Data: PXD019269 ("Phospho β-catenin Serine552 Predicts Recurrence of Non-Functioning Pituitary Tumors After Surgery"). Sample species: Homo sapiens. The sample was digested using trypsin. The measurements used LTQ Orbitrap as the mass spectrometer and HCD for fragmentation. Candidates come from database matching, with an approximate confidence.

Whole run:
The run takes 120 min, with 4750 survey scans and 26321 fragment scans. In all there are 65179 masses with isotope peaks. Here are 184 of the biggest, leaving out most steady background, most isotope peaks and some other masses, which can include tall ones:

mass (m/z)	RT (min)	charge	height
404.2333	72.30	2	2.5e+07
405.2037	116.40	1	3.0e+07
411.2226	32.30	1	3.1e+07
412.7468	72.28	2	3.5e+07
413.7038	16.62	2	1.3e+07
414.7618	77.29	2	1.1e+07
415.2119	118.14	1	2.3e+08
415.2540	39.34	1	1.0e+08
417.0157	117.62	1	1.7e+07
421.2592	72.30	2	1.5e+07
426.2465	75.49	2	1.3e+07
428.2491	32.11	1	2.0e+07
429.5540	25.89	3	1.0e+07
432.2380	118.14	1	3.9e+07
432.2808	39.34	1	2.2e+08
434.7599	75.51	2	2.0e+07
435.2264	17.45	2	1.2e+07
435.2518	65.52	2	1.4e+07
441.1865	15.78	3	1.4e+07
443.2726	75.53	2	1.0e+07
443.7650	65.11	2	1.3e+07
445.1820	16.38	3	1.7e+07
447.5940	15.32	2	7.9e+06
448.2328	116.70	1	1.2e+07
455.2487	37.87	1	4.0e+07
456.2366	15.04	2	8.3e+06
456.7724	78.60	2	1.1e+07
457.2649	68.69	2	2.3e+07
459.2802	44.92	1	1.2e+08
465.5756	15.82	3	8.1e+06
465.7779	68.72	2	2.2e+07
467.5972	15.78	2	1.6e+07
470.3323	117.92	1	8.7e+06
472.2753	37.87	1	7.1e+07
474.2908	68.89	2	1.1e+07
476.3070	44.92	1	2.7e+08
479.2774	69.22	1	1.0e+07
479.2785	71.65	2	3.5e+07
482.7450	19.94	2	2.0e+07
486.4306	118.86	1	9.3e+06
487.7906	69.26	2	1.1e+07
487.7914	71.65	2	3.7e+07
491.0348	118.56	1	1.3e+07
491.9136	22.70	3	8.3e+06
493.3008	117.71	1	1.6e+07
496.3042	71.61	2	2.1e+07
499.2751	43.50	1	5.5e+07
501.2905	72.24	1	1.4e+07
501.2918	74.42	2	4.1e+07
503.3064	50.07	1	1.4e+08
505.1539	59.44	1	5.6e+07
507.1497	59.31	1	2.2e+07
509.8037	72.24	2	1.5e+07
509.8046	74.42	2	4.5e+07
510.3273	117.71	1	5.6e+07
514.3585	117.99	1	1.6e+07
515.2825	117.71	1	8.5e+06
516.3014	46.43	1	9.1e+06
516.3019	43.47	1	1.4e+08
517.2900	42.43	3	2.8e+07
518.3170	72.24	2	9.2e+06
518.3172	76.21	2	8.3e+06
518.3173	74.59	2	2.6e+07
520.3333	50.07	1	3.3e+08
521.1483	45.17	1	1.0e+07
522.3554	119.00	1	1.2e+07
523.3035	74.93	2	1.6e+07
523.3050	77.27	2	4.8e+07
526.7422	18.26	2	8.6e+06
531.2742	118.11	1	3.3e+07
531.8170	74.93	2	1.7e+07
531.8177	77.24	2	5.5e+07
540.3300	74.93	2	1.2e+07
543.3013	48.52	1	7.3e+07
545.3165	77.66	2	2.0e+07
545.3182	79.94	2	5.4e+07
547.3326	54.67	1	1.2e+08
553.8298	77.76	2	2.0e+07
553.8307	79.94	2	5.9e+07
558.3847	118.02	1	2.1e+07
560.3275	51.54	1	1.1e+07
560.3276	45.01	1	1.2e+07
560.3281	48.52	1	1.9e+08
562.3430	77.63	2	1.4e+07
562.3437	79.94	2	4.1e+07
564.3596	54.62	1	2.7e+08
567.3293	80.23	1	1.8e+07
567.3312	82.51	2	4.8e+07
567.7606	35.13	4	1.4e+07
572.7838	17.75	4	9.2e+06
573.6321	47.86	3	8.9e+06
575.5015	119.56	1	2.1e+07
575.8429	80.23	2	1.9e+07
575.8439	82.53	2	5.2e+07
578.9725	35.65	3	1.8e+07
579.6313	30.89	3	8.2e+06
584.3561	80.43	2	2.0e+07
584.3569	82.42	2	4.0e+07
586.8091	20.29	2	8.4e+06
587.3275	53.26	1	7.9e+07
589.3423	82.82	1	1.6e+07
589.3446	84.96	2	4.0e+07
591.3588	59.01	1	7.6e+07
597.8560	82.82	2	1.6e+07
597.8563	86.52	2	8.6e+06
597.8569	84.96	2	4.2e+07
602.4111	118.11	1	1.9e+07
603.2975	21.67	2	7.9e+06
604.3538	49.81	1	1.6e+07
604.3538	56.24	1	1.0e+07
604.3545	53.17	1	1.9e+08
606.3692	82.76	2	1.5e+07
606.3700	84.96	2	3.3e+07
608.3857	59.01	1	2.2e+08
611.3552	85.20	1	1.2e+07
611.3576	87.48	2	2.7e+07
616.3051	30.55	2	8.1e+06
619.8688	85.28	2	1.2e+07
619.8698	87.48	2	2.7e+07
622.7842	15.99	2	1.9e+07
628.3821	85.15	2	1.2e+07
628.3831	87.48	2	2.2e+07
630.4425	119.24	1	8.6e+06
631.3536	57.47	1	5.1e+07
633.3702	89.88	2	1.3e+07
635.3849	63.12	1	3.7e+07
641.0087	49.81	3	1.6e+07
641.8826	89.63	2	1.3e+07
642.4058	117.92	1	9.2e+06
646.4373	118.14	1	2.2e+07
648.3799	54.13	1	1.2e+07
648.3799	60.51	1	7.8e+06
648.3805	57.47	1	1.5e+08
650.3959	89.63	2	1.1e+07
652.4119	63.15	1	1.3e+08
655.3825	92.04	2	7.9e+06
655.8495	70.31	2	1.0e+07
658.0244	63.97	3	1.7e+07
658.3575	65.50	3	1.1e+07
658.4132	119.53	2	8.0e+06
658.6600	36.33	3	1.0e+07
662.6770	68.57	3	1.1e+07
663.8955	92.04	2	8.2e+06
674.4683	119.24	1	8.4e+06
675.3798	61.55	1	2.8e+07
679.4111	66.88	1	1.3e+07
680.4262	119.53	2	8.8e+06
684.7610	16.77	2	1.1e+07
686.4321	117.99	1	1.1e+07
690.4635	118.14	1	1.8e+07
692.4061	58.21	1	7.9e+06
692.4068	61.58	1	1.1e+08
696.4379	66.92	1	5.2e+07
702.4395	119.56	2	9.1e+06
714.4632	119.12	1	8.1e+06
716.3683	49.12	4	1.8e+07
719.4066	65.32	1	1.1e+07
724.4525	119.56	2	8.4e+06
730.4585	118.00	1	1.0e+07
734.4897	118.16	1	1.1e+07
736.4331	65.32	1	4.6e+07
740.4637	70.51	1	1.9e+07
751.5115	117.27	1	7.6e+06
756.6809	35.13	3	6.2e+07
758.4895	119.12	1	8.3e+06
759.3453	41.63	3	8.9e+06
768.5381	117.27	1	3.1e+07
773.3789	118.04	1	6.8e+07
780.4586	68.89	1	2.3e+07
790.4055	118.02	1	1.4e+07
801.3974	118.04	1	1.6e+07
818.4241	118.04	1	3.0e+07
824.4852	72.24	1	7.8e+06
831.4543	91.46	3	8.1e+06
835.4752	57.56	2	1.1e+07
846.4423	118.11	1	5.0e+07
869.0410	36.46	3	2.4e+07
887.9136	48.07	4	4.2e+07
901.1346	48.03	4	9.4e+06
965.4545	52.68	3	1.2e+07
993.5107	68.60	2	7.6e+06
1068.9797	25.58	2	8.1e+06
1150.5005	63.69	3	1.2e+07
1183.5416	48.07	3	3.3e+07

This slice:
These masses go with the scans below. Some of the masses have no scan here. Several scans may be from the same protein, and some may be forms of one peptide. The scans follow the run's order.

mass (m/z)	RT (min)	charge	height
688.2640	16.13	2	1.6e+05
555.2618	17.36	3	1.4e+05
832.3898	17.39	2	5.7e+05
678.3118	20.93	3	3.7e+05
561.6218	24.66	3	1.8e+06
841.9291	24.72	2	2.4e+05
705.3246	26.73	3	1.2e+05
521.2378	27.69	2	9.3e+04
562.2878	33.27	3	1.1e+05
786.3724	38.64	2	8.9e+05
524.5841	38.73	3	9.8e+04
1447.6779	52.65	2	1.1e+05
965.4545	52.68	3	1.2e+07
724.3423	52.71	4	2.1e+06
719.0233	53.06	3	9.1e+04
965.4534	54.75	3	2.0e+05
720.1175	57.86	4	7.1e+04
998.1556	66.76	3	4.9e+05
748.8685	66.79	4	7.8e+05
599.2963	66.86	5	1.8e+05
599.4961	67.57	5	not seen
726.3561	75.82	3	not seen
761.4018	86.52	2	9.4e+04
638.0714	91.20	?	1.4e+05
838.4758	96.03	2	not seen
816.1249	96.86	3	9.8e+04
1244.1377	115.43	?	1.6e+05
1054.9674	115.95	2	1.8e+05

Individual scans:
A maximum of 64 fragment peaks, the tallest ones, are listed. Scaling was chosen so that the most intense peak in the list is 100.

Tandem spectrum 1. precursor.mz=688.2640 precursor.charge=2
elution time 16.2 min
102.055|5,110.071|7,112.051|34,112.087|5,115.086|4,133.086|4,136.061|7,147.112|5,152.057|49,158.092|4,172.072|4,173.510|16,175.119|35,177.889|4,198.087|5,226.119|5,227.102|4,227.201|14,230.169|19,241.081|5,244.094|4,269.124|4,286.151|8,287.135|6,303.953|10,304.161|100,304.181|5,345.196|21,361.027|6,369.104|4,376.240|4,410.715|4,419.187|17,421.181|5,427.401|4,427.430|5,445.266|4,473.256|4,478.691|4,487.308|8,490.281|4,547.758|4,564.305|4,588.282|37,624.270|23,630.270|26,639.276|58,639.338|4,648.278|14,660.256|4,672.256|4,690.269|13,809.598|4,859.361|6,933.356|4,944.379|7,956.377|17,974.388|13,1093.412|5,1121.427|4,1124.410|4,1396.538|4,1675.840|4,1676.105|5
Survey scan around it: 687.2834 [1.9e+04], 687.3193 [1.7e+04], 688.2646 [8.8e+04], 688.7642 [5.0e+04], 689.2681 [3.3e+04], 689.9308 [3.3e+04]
Identified fragments:
175.119: y1
304.161: y2
419.187: y3
345.196: b1
473.256: b2
588.282: b3
158.092: y1-NH3
286.151: y2-H2O
287.135: y2-NH3
690.269: y6-H3PO4
933.356: y8-H3PO4
859.361: b6-H3PO4
974.388: b7-H3PO4
639.276: precursor-H3PO4^2
244.094: int QD
102.055: imm E
112.087: imm R-NH3
230.169: intact tag
ID: (tmt)-DQDSS(ph)DDER
Chance of being right: 0.70
Next best: (tmt)-DQDS(ph)SDDER (prob. 0.30)
Positional isomers that this scan does not fully resolve.

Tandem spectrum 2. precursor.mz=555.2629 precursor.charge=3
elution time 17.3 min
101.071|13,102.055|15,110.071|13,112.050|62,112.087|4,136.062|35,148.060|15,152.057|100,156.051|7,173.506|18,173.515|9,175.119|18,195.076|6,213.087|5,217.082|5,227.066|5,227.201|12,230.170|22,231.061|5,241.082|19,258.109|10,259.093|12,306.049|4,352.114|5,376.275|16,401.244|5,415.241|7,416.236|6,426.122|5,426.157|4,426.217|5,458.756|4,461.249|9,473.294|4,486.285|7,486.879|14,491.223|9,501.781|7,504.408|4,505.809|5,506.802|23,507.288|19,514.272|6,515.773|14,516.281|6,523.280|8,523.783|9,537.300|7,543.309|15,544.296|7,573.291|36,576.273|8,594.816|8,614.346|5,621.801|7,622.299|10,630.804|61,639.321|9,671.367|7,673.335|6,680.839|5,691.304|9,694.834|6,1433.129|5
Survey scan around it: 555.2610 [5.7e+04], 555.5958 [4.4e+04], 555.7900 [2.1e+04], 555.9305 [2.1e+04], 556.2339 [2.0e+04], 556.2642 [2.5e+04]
Identified fragments:
148.060: y1
415.241: b6^2
458.756: b7^2
515.773: b8^2
573.291: b9^2
630.804: b10^2
694.834: b11^2
258.109: y2-H2O
259.093: y2-NH3
621.801: b10-H2O^2
101.071: imm Q
102.055: imm E
112.087: imm R-NH3
230.170: intact tag
622.299: b10-H2O^2 13C
ID: (tmt)-SRTPSASNDDQQE
Chance of being right: 0.99

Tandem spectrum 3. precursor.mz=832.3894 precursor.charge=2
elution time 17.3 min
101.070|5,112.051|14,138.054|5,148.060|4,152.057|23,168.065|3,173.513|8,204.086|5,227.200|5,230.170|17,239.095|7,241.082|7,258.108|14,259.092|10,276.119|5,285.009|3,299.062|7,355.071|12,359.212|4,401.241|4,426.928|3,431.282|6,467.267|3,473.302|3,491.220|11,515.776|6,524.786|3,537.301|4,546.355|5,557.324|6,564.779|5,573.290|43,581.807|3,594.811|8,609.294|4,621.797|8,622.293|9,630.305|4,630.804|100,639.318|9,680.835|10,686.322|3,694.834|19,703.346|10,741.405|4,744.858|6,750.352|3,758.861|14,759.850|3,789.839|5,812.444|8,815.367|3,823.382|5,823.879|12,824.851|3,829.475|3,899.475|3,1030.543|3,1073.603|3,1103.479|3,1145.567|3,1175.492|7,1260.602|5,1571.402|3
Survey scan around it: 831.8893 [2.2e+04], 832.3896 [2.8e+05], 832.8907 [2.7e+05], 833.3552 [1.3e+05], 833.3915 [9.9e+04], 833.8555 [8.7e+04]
Same neutral mass as scan 2, at another charge and at about the same time. Shared peaks include scan 2's b8^2, b9^2, b10^2, b11^2 and y1.
Identified fragments:
148.060: y1
276.119: y2
473.302: b2
829.475: b6
1030.543: b8
515.776: b8^2
1145.567: b9
573.290: b9^2
1260.602: b10
630.804: b10^2
694.834: b11^2
758.861: b12^2
258.108: y2-H2O
259.092: y2-NH3
557.324: b3-NH3
741.405: b5-NH3
812.444: b6-NH3
899.475: b7-NH3
564.779: b9-NH3^2
621.797: b10-H2O^2
622.293: b10-NH3^2
686.322: b11-NH3^2
750.352: b12-NH3^2
546.355: a3
823.382: precursor-H2O^2
823.879: precursor-NH3^2
101.070: imm Q
230.170: intact tag
ID: (tmt)-SRTPSASNDDQQE
Chance of being right: 0.99

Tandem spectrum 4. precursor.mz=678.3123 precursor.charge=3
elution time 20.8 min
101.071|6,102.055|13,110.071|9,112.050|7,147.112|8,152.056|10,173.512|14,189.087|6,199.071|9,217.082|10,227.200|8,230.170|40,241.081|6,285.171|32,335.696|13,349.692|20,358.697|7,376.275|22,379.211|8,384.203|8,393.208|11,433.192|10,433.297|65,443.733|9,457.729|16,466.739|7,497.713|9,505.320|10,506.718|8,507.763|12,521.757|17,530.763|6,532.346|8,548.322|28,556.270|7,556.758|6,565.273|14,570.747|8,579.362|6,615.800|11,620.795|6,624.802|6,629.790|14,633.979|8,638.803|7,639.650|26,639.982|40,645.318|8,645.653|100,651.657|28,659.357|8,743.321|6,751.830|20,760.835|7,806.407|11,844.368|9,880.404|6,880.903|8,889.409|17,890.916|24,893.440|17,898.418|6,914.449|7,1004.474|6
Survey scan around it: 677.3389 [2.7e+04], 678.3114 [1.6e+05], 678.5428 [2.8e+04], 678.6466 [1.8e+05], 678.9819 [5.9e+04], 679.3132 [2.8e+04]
Identified fragments:
376.275: y1
433.297: y2
548.322: y3
806.407: y5
893.440: y6
506.718: b7^2
570.747: b8^2
659.357: y4-H2O
1004.474: y7-NH3
285.171: b4-H3PO4^2
349.692: b5-H3PO4^2
393.208: b6-H3PO4^2
433.192: b6-H2O^2
914.449: b7-H3PO4
457.729: b7-H3PO4^2
497.713: b7-H2O^2
521.757: b8-H3PO4^2
565.273: b9-H3PO4^2
629.790: b10-H3PO4^2
751.830: b12-H3PO4^2
645.653: precursor-H3PO4^3
189.087: int ES-CO
199.071: int ES-H2O
217.082: int ES
101.071: imm Q
102.055: imm E
230.170: intact tag
ID: (tmt)-GRGS(ph)ESEQSEEDGK(tmt)
Chance of being right: 0.98

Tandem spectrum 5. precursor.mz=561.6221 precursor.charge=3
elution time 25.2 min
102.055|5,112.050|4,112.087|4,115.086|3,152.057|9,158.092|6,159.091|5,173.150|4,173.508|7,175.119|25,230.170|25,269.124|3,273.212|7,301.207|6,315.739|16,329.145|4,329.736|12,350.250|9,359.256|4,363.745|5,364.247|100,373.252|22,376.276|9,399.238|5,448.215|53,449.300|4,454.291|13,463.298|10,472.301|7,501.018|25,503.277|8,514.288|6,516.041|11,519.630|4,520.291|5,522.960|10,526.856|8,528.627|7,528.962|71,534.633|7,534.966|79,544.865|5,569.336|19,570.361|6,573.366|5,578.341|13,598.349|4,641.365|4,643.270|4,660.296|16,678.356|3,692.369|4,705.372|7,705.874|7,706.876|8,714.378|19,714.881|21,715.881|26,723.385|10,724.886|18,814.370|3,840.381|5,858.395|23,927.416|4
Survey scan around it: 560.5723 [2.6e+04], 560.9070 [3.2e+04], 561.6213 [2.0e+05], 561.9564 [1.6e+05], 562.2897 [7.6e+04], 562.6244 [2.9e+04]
Identified fragments:
175.119: y1
448.215: y4
660.296: y6
858.395: y8
301.207: b1
329.736: b2^2
158.092: y1-NH3
643.270: y6-NH3
840.381: y8-H2O
927.416: y9-H3PO4
364.247: b3-H3PO4^2
463.298: b5-H3PO4^2
503.277: b5-H2O^2
569.336: b7-H3PO4^2
641.365: b9-H3PO4^2
273.212: a1
528.962: precursor-H3PO4^3
102.055: imm E
112.087: imm R-NH3
230.170: intact tag
ID: (tmt)-AK(tmt)S(ph)PTPDGSER
Chance of being right: 0.98

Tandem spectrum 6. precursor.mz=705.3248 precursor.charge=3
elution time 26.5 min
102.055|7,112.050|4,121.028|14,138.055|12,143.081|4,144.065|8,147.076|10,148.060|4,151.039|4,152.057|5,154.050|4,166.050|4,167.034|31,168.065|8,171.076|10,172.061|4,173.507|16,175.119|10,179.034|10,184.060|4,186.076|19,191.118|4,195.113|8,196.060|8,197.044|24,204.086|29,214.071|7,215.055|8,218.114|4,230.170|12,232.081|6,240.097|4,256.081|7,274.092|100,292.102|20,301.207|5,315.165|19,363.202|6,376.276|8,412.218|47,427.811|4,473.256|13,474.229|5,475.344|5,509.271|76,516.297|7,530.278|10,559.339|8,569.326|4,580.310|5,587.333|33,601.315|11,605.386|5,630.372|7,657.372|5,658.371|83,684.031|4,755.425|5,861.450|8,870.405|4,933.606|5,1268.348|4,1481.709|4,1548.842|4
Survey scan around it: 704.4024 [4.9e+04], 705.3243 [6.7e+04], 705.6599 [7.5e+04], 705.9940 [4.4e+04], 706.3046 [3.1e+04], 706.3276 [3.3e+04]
Identified fragments: none
ID: none found

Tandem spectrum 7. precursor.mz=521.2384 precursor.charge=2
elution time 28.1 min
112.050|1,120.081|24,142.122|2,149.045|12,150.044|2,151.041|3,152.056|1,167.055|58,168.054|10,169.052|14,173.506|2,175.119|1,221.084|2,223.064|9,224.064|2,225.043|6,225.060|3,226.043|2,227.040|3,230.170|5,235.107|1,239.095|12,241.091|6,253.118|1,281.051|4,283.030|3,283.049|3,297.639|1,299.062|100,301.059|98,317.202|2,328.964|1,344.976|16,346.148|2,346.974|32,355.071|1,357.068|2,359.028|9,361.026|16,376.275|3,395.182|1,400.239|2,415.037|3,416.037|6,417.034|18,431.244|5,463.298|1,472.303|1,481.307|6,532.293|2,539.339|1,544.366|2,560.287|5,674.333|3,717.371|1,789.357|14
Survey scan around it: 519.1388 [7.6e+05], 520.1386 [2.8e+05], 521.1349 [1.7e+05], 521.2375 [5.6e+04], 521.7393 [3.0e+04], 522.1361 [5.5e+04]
Identified fragments:
253.118: y2
317.202: b1
431.244: b2
560.287: b3
674.333: b4
789.357: b5
235.107: y2-H2O
532.293: a3
120.081: imm F
230.170: intact tag
ID: (tmt)-SNENDFS
Chance of being right: 0.90

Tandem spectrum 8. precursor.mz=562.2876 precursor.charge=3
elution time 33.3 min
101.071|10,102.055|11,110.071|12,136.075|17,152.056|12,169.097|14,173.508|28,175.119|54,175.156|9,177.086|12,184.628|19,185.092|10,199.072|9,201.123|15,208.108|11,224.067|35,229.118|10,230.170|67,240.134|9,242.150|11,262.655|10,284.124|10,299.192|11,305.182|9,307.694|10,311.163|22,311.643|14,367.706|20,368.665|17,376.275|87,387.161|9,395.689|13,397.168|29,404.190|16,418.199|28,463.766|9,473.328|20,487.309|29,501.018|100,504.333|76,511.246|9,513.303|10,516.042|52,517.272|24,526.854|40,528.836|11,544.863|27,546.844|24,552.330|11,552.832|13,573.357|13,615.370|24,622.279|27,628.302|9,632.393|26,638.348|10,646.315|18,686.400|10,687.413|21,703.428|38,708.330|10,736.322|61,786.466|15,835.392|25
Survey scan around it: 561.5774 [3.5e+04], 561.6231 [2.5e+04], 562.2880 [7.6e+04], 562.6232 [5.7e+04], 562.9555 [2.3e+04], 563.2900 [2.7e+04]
Identified fragments:
376.275: y1
504.333: y2
632.393: y3
703.428: y4
397.168: b1
622.279: b3
736.322: b4
835.392: b5
487.309: y2-NH3
615.370: y3-NH3
686.400: y4-NH3
786.466: y5-CH4SO
638.348: b4-H3PO4
708.330: a4
101.071: imm Q
230.170: intact tag
ID: (tmt)-S(ph)PQNVM(ox)AQQK(tmt)
Chance of being right: 0.99

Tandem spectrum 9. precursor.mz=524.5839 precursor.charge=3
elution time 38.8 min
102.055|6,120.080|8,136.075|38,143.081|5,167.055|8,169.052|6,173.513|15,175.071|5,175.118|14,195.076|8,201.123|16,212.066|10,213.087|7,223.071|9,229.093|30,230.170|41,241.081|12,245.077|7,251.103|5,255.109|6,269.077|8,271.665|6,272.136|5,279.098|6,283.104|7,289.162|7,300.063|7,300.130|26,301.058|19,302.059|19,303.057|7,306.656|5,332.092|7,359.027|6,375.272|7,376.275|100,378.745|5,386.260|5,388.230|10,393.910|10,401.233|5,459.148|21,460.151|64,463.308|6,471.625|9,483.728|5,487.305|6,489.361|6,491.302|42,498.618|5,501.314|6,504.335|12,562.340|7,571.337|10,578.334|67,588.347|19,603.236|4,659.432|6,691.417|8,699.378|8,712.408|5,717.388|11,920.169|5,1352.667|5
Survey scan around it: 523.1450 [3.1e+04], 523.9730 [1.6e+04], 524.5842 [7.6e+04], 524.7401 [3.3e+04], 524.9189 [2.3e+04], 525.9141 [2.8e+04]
Identified fragments:
376.275: y1
491.302: y2
578.334: y3
691.417: y4
229.093: b2
300.130: b3
603.236: b6
212.066: b2-NH3
283.104: b3-NH3
272.136: a3
136.075: imm Y
230.170: intact tag
ID: NNASTDYDLSDK(tmt)
Chance of being right: 0.99

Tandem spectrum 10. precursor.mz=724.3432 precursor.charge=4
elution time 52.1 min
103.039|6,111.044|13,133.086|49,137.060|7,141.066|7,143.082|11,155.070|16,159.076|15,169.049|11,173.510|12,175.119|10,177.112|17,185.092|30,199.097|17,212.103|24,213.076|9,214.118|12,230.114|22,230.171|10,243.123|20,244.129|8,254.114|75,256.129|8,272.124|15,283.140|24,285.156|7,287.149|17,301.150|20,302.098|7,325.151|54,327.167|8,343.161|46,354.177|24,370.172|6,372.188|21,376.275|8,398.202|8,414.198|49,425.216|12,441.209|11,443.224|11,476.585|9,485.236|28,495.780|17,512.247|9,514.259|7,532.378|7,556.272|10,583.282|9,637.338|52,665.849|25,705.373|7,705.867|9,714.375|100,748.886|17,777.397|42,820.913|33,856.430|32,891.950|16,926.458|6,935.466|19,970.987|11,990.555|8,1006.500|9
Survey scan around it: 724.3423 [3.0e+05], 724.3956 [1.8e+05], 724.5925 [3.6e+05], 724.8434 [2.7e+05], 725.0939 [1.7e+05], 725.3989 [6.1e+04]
Identified fragments:
175.119: y1
532.378: y2
990.555: y8
495.780: y8^2
637.338: y11^2
665.849: y12^2
714.375: y13^2
476.585: y13^3
185.092: b2
272.124: b3
343.161: b4
414.198: b5
485.236: b6
556.272: b7
705.373: y13-H2O^2
705.867: y13-NH3^2
748.886: y14-H3PO4^2
777.397: y15-H3PO4^2
820.913: y16-H3PO4^2
891.950: y18-H3PO4^2
935.466: y19-H3PO4^2
970.987: y20-H3PO4^2
1006.500: y21-H3PO4^2
254.114: b3-H2O
325.151: b4-H2O
244.129: a3
141.066: int AS-H2O
143.082: int AA
159.076: int AS
212.103: int GPG
214.118: int AAA
230.114: int ASA
285.156: int AAAA
301.150: int ASAA
230.171: intact tag
ID: (ac)-AASAAAASAAAASAASGS(ph)PGPGEGSAGGEK(tmt)R
Chance of being right: 0.99

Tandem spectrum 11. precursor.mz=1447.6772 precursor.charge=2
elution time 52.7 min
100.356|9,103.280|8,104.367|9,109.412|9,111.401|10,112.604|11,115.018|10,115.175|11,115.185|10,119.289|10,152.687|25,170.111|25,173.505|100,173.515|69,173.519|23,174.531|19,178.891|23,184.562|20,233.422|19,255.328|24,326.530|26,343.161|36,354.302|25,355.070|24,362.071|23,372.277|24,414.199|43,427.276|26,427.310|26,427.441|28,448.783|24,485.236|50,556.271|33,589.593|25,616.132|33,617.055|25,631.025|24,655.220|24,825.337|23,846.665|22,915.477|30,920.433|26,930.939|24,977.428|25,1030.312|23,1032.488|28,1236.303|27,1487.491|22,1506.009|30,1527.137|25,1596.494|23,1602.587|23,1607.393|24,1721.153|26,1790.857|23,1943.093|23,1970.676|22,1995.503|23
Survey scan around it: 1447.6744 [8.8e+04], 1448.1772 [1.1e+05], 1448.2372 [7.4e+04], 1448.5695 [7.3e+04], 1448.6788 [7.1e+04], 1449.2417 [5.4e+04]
Identified fragments:
343.161: b4
414.199: b5
485.236: b6
556.271: b7
ID: (ac)-AASAAAASAAAASAASGSPGPGEGS(ph)AGGEK(tmt)R
Chance of being right: 0.35
Next best: (ac)-AASAAAASAAAASAASGS(ph)PGPGEGSAGGEK(tmt)R (prob. 0.10); (ac)-AASAAAAS(ph)AAAASAASGSPGPGEGSAGGEK(tmt)R (prob. 0.05)
Positional isomers that this scan does not fully resolve.

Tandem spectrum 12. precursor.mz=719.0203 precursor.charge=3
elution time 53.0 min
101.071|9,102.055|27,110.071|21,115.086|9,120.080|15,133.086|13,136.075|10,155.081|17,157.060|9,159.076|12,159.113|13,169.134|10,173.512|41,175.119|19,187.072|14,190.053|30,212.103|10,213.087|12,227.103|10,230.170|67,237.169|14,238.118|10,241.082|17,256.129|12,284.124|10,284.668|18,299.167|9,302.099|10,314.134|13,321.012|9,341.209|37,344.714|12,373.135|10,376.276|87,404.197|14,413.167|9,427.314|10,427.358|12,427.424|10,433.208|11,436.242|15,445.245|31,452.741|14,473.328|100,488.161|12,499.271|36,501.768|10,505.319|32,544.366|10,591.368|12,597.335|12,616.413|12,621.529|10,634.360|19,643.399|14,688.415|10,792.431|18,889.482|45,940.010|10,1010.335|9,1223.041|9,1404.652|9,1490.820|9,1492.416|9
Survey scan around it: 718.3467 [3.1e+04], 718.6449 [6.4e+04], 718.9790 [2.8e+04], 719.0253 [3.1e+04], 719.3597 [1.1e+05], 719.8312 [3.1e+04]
Identified fragments:
376.276: y1
505.319: y2
634.360: y3
792.431: y5
889.482: y6
445.245: y6^2
436.242: y6-H2O^2
499.271: b3-H3PO4
238.118: int PGT-H2O
256.129: int PGT
284.124: int EPG
102.055: imm E
230.170: intact tag
ID: (tmt)-EAS(ph)PLGSSVEPGTEEK(tmt)
Chance of being right: 0.65

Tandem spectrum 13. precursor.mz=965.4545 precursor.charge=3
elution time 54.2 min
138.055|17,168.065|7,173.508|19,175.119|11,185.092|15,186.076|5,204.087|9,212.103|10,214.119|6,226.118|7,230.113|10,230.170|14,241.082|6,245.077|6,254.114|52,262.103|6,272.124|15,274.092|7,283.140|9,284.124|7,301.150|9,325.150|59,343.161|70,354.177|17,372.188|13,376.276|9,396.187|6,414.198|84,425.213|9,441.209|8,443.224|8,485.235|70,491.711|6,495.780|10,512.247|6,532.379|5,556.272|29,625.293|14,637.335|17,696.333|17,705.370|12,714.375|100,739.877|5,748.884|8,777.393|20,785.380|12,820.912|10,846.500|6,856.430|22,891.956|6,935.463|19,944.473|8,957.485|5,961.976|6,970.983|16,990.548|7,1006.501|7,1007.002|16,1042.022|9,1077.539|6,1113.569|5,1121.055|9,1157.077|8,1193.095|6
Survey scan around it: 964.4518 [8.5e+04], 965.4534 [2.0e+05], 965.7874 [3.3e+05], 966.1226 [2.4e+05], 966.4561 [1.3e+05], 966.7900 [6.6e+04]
The same neutral mass as scan 10, at another charge, but 2 min later. Recurring here: scan 10's b6, b7, y1, y2, y8, y8^2, y11^2 and y13^2.
Identified fragments:
175.119: y1
532.379: y2
846.500: y6
990.548: y8
495.780: y8^2
637.335: y11^2
714.375: y13^2
185.092: b2
272.124: b3
343.161: b4
414.198: b5
485.235: b6
556.272: b7
785.380: b10
705.370: y13-H2O^2
748.884: y14-H3PO4^2
777.393: y15-H3PO4^2
820.912: y16-H3PO4^2
891.956: y18-H3PO4^2
935.463: y19-H3PO4^2
970.983: y20-H3PO4^2
1006.501: y21-H3PO4^2
1042.022: y22-H3PO4^2
1077.539: y23-H3PO4^2
1121.055: y24-H3PO4^2
254.114: b3-H2O
325.150: b4-H2O
396.187: b5-H2O
625.293: b8-H2O
696.333: b9-H2O
212.103: int GPG
214.119: int AAA
230.113: int ASA
284.124: int PGE
301.150: int ASAA
230.170: intact tag
1007.002: y21-H3PO4^2 13C
ID: (ac)-AASAAAASAAAASAASGS(ph)PGPGEGSAGGEK(tmt)R
Chance of being right: 0.98

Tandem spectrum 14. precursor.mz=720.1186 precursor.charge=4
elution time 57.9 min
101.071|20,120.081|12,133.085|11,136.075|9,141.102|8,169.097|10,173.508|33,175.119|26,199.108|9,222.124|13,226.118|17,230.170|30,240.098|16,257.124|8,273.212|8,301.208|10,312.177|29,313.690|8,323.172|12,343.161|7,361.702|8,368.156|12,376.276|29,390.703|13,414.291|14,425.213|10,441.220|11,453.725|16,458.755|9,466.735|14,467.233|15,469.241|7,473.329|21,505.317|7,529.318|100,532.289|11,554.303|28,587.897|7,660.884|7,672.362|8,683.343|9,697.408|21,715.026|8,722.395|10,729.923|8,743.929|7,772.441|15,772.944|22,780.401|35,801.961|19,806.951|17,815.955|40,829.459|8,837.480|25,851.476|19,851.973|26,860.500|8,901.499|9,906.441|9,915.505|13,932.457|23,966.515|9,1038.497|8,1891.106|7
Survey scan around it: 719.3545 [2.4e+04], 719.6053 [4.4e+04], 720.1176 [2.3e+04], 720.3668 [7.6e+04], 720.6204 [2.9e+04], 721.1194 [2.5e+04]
Identified fragments:
175.119: y1
312.177: y2
441.220: y3
554.303: y4
683.343: y5
780.401: y6
390.703: y6^2
301.208: b1
414.291: b2
529.318: b3
697.408: b5
743.929: b13^2
772.441: b14^2
815.955: b15^2
851.476: b16^2
915.505: b17^2
425.213: y7-H3PO4^2
806.951: b15-H2O^2
273.212: a1
141.102: int PA-CO
169.097: int PA
226.118: int PAG
101.071: imm Q
230.170: intact tag
772.944: b14^2 13C
851.973: b16^2 13C
ID: (tmt)-ALDPAPLARPSPAGSAQTS(ph)PELEHR
Chance of being right: 0.98

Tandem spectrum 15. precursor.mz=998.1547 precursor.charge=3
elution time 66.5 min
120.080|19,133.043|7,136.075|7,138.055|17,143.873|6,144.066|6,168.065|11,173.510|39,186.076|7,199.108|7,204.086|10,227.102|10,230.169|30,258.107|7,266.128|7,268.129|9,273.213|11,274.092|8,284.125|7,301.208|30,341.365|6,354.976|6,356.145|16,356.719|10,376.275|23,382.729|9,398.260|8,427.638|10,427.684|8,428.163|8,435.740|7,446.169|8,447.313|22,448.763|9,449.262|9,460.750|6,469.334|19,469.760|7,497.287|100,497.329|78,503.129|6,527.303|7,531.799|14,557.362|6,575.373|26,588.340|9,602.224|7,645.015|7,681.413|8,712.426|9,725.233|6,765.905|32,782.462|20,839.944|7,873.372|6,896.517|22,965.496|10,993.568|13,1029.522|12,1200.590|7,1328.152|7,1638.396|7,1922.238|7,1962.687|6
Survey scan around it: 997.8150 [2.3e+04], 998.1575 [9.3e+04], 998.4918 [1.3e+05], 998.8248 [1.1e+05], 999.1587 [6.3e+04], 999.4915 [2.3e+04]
Identified fragments:
376.275: y1
447.313: y2
575.373: y3
712.426: y4
356.719: y4^2
896.517: y6
448.763: y6^2
993.568: y7
497.287: y7^2
301.208: b1
398.260: b2
497.329: b3
681.413: b5
782.462: b6
1029.522: b8
557.362: y3-H2O
531.799: y8-H3PO4^2
588.340: y9-H3PO4^2
765.905: y12-H3PO4^2
273.213: a1
469.334: a3
965.496: precursor-H3PO4^3
199.108: int PE-CO
227.102: int PE
356.145: int PEE
446.169: int PSTC(cam)
120.080: imm F
133.043: imm C(cam)
230.169: intact tag
449.262: y6^2 13C
ID: (tmt)-APVPSTC(cam)SSTFPEELS(ph)PPSHQAK(tmt)
Chance of being right: 0.99

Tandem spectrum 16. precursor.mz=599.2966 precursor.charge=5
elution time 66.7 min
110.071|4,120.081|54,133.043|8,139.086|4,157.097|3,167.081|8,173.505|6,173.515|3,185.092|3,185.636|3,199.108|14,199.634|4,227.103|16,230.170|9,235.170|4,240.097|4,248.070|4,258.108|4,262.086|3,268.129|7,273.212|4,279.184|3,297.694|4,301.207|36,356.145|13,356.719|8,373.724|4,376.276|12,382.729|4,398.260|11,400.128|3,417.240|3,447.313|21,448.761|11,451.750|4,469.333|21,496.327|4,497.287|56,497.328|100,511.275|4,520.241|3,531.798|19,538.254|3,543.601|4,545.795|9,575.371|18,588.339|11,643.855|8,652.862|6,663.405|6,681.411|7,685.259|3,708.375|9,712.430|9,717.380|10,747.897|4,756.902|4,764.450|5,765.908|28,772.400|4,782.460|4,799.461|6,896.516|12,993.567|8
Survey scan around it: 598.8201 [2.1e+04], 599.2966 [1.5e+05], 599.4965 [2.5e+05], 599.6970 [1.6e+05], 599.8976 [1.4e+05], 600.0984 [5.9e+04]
The same neutral mass as scan 15, at another charge and at about the same time. Recurring here: scan 15's y2, y3, y4, y4^2, y6, y6^2, y7 and y7^2.
Identified fragments:
376.276: y1
447.313: y2
575.371: y3
712.430: y4
356.719: y4^2
799.461: y5
896.516: y6
448.761: y6^2
993.567: y7
497.287: y7^2
543.601: y12^3
301.207: b1
398.260: b2
497.328: b3
681.411: b5
782.460: b6
531.798: y8-H3PO4^2
588.339: y9-H3PO4^2
652.862: y10-H3PO4^2
717.380: y11-H3PO4^2
765.908: y12-H3PO4^2
663.405: b5-H2O
764.450: b6-H2O
273.212: a1
469.333: a3
157.097: int PS-CO
167.081: int PS-H2O
185.092: int PS
199.108: int PE-CO
227.103: int PE
248.070: int C(cam)S
262.086: int TC(cam)
356.145: int PEE
110.071: imm H
120.081: imm F
133.043: imm C(cam)
230.170: intact tag
ID: (tmt)-APVPSTC(cam)SSTFPEELS(ph)PPSHQAK(tmt)
Chance of being right: 0.99

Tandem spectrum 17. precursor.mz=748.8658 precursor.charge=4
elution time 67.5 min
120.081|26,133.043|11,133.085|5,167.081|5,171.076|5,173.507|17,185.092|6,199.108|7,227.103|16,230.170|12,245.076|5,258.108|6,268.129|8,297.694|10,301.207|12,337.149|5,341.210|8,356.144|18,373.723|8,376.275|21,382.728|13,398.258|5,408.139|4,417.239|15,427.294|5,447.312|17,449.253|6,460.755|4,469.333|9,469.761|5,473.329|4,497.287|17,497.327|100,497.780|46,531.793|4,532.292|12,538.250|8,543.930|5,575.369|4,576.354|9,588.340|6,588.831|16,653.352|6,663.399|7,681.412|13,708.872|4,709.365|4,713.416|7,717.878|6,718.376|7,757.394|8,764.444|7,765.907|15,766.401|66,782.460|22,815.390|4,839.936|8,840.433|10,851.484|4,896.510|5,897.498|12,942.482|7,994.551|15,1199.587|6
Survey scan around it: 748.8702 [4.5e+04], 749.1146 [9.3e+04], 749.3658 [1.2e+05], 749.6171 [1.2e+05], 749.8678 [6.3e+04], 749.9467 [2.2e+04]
Same neutral mass as scan 15, in a different charge state. The peaks in common include scan 15's b3, b5, b6, y1, y2, y3, y6 and y7^2.
Identified fragments:
376.275: y1
447.312: y2
575.369: y3
896.510: y6
497.287: y7^2
301.207: b1
398.258: b2
497.327: b3
681.412: b5
782.460: b6
942.482: b7
531.793: y8-H3PO4^2
588.340: y9-H3PO4^2
765.907: y12-H3PO4^2
663.399: b5-H2O
764.444: b6-H2O
1199.587: b10-H2O
469.333: a3
356.144: int PEE
120.081: imm F
133.043: imm C(cam)
230.170: intact tag
ID: (tmt)-APVPSTC(cam)SSTFPEELS(ph)PPSHQAK(tmt)
Chance of being right: 0.98

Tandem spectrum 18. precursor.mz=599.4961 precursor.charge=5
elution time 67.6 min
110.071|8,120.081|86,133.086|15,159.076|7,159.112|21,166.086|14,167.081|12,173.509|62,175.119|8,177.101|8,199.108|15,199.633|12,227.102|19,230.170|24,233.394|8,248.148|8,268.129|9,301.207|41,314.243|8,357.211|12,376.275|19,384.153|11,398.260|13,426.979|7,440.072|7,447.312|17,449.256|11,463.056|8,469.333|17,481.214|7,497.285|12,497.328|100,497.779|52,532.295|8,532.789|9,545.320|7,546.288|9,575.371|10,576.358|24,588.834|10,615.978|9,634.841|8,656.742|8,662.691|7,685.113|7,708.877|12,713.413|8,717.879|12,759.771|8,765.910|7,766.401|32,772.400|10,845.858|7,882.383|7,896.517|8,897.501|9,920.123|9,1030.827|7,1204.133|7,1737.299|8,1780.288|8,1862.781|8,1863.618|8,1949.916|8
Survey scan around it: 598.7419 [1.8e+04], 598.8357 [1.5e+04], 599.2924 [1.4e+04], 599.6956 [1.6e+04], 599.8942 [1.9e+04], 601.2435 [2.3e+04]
Compared with scan 16, the neutral mass is about 1.00 Da heavier. Shared peaks include scan 16's b1, b2, b3, y1 and y2. Moved by the same mass, divided by the ion's charge: scan 16's y3 to 576.358, y4 to 713.413, y4^2 to 357.211, y6 to 897.501, y6^2 to 449.256.
Identified fragments:
376.275: y1
447.312: y2
576.358: y3
713.413: y4
357.211: y4^2
897.501: y6
449.256: y6^2
497.779: y7^2
301.207: b1
398.260: b2
497.328: b3
532.295: y8-H2O^2
588.834: y9-H2O^2
717.879: y11-H2O^2
766.401: y12-H2O^2
469.333: a3
199.108: int PE-CO
227.102: int PE
110.071: imm H
120.081: imm F
230.170: intact tag
ID: (tmt)-APVPS(ph)TC(cam)SSTFPEELSPPSHQ(deam)AK(tmt)
Chance of being right: 0.85

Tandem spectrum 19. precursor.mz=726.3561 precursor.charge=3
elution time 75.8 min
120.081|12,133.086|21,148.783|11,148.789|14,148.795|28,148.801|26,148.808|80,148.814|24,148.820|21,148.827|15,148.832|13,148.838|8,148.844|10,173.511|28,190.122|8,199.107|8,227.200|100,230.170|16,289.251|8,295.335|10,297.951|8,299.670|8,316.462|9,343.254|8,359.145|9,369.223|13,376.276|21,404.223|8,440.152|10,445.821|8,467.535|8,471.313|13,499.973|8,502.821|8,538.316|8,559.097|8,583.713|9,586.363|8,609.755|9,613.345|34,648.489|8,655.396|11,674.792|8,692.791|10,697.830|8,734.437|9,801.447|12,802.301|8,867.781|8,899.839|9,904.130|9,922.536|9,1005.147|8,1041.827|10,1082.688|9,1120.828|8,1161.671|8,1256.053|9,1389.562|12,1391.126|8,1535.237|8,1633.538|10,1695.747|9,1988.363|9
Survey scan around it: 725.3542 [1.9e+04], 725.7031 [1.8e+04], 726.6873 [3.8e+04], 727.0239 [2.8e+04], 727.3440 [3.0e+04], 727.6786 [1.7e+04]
Identified fragments:
369.223: y3
613.345: y5
343.254: b1
471.313: b2
655.396: b4
120.081: imm F
230.170: intact tag
ID: (tmt)-LQPSSS(ph)PENSLDPFPPR
Chance of being right: 0.40
Next best: (tmt)-LQPSSSPENS(ph)LDPFPPR (prob. 0.35); (tmt)-LQPSS(ph)SPENSLDPFPPR (prob. 0.15)
Positional isomers that this scan does not fully resolve.

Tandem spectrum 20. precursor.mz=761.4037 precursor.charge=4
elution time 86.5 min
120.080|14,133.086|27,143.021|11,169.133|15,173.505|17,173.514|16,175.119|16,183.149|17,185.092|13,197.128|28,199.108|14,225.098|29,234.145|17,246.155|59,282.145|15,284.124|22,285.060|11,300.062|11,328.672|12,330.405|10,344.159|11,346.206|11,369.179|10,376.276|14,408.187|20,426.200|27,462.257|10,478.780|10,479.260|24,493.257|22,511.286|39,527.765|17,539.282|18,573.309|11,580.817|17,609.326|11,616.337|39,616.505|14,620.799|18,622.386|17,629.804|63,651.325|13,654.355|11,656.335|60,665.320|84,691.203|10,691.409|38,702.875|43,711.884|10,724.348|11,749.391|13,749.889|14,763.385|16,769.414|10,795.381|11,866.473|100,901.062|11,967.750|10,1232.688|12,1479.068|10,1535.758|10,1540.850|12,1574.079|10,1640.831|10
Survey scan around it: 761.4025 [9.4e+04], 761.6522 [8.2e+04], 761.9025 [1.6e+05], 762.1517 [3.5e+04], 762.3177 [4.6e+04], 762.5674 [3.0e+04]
Identified fragments:
175.119: y1
246.155: y2
656.335: y6
328.672: y6^2
769.414: y7
866.473: y8
654.355: y13^2
702.875: y14^2
622.386: b4
493.257: b7^2
629.804: b10^2
665.320: b11^2
763.385: b13^2
344.159: y3-NH3
691.409: b5-H3PO4
346.206: b5-H3PO4^2
527.765: b8-H2O^2
580.817: b10-H3PO4^2
620.799: b10-H2O^2
616.337: b11-H3PO4^2
1540.850: b14-H3PO4
169.133: int PV-CO
185.092: int PS
197.128: int PV
199.108: int PT
282.145: int PPS
284.124: int PDA
369.179: int PPSS
426.200: int PPSSG
539.282: int PPSSGL
ID: (tmt)-AALHS(ph)PVSEGAPVIPPSSGLPLPTPDAR
Chance of being right: 0.90

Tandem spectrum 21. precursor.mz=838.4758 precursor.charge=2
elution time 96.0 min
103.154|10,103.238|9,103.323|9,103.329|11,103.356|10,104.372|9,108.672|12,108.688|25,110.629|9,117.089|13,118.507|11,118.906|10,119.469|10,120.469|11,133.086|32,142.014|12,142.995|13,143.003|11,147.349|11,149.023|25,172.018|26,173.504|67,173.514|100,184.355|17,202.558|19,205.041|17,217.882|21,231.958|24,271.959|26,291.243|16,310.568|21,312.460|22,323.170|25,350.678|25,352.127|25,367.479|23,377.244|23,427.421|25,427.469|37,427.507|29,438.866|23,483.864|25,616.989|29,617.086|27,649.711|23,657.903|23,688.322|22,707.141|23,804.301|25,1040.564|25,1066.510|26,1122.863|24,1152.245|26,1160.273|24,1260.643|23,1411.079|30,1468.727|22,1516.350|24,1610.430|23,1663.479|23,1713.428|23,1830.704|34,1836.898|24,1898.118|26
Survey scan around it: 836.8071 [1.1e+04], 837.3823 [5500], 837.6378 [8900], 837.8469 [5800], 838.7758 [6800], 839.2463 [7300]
Identified fragments: none
ID: unknown

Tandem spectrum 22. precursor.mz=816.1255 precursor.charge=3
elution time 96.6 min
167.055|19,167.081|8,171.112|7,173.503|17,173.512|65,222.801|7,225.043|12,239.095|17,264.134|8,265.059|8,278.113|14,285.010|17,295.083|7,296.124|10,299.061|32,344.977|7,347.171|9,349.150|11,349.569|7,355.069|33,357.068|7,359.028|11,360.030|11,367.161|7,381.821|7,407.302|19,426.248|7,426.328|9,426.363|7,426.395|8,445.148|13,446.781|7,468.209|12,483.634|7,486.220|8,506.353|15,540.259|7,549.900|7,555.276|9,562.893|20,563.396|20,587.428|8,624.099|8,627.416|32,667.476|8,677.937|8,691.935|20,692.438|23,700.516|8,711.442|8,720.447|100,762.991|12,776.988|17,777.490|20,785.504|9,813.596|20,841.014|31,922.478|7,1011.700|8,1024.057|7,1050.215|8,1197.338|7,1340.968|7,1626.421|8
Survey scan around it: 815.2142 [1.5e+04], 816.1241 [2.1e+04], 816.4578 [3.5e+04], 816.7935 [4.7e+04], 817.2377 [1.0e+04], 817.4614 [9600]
Identified fragments:
587.428: b1
700.516: b2
813.596: b3
407.302: b3^2
1011.700: b5
506.353: b5^2
562.893: b6^2
627.416: b7^2
691.935: b8^2
720.447: b9^2
776.988: b10^2
841.014: b11^2
555.276: y6-H3PO4
711.442: b9-H2O^2
563.396: b6^2 13C
692.438: b8^2 13C
777.490: b10^2 13C
ID: (tmt)-K(tmt)IIPTLEEGLQLPS(ph)PTAT
Chance of being right: 0.95

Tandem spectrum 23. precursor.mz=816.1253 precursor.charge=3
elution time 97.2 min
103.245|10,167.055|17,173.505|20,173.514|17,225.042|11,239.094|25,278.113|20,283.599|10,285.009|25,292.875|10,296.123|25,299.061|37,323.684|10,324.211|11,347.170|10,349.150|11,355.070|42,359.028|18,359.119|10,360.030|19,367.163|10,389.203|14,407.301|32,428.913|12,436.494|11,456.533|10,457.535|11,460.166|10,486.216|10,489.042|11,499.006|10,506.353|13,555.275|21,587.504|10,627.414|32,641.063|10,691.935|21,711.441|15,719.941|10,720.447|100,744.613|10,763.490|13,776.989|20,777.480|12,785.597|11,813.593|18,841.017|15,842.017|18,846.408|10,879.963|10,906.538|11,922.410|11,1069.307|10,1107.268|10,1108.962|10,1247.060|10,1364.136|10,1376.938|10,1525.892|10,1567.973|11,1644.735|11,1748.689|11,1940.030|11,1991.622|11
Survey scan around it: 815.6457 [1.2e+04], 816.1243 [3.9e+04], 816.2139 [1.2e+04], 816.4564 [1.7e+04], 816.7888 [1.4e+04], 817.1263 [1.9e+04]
Same precursor as scan 22. The peaks in common include scan 22's b3, b3^2, b5^2, b7^2, b8^2, b9^2, b10^2 and b11^2.
Identified fragments:
389.203: y4
813.593: b3
407.301: b3^2
506.353: b5^2
627.414: b7^2
691.935: b8^2
720.447: b9^2
776.989: b10^2
841.017: b11^2
555.275: y6-H3PO4
711.441: b9-H2O^2
785.597: a3
ID: (tmt)-K(tmt)IIPTLEEGLQLPS(ph)PTAT
Chance of being right: 0.99

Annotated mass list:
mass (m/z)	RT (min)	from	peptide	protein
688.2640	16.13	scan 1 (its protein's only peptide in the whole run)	(tmt)-DQDSS(ph)DDER (site uncertain)	DCAF8 (rests on one peptide)
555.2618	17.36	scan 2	(tmt)-SRTPSASNDDQQE	SGTA
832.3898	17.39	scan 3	(tmt)-SRTPSASNDDQQE	SGTA
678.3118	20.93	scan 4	(tmt)-GRGS(ph)ESEQSEEDGK(tmt)	AP3B2
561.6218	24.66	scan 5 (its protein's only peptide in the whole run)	(tmt)-AK(tmt)S(ph)PTPDGSER	YTHDC1 (rests on one peptide)
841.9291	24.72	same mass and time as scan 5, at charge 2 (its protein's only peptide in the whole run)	(tmt)-AK(tmt)S(ph)PTPDGSER	YTHDC1 (rests on one peptide)
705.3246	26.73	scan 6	unassigned	-
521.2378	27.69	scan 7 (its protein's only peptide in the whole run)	(tmt)-SNENDFS	THUMPD1 (rests on one peptide)
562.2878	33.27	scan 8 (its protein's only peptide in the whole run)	(tmt)-S(ph)PQNVM(ox)AQQK(tmt)	KIAA1549L (rests on one peptide)
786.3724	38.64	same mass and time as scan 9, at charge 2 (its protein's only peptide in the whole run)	NNASTDYDLSDK(tmt)	RPL3 (rests on one peptide)
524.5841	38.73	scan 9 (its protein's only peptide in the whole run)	NNASTDYDLSDK(tmt)	RPL3 (rests on one peptide)
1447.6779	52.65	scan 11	(ac)-AASAAAASAAAASAASGSPGPGEGS(ph)AGGEK(tmt)R (only a guess)	TRIM28, if the peptide is right
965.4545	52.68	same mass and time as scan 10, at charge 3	(ac)-AASAAAASAAAASAASGS(ph)PGPGEGSAGGEK(tmt)R	TRIM28
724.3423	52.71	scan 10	(ac)-AASAAAASAAAASAASGS(ph)PGPGEGSAGGEK(tmt)R	TRIM28
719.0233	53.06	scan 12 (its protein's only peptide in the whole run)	(tmt)-EAS(ph)PLGSSVEPGTEEK(tmt) (uncertain)	NHSL2, if the peptide is right (rests on one peptide)
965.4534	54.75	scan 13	(ac)-AASAAAASAAAASAASGS(ph)PGPGEGSAGGEK(tmt)R	TRIM28
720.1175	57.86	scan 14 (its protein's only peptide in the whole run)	(tmt)-ALDPAPLARPSPAGSAQTS(ph)PELEHR	TMEM266 (rests on one peptide)
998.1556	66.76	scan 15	(tmt)-APVPSTC(cam)SSTFPEELS(ph)PPSHQAK(tmt)	NUMA1
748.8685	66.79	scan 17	(tmt)-APVPSTC(cam)SSTFPEELS(ph)PPSHQAK(tmt)	NUMA1
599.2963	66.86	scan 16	(tmt)-APVPSTC(cam)SSTFPEELS(ph)PPSHQAK(tmt)	NUMA1
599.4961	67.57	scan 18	(tmt)-APVPS(ph)TC(cam)SSTFPEELSPPSHQ(deam)AK(tmt)	NUMA1
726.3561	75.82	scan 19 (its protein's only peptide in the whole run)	(tmt)-LQPSSS(ph)PENSLDPFPPR (site uncertain)	ATXN2L (rests on one peptide)
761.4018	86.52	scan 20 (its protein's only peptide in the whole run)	(tmt)-AALHS(ph)PVSEGAPVIPPSSGLPLPTPDAR	SPHK2 (rests on one peptide)
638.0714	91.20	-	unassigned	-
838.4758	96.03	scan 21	unassigned	-
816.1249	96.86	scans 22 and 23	(tmt)-K(tmt)IIPTLEEGLQLPS(ph)PTAT	HNRNPK
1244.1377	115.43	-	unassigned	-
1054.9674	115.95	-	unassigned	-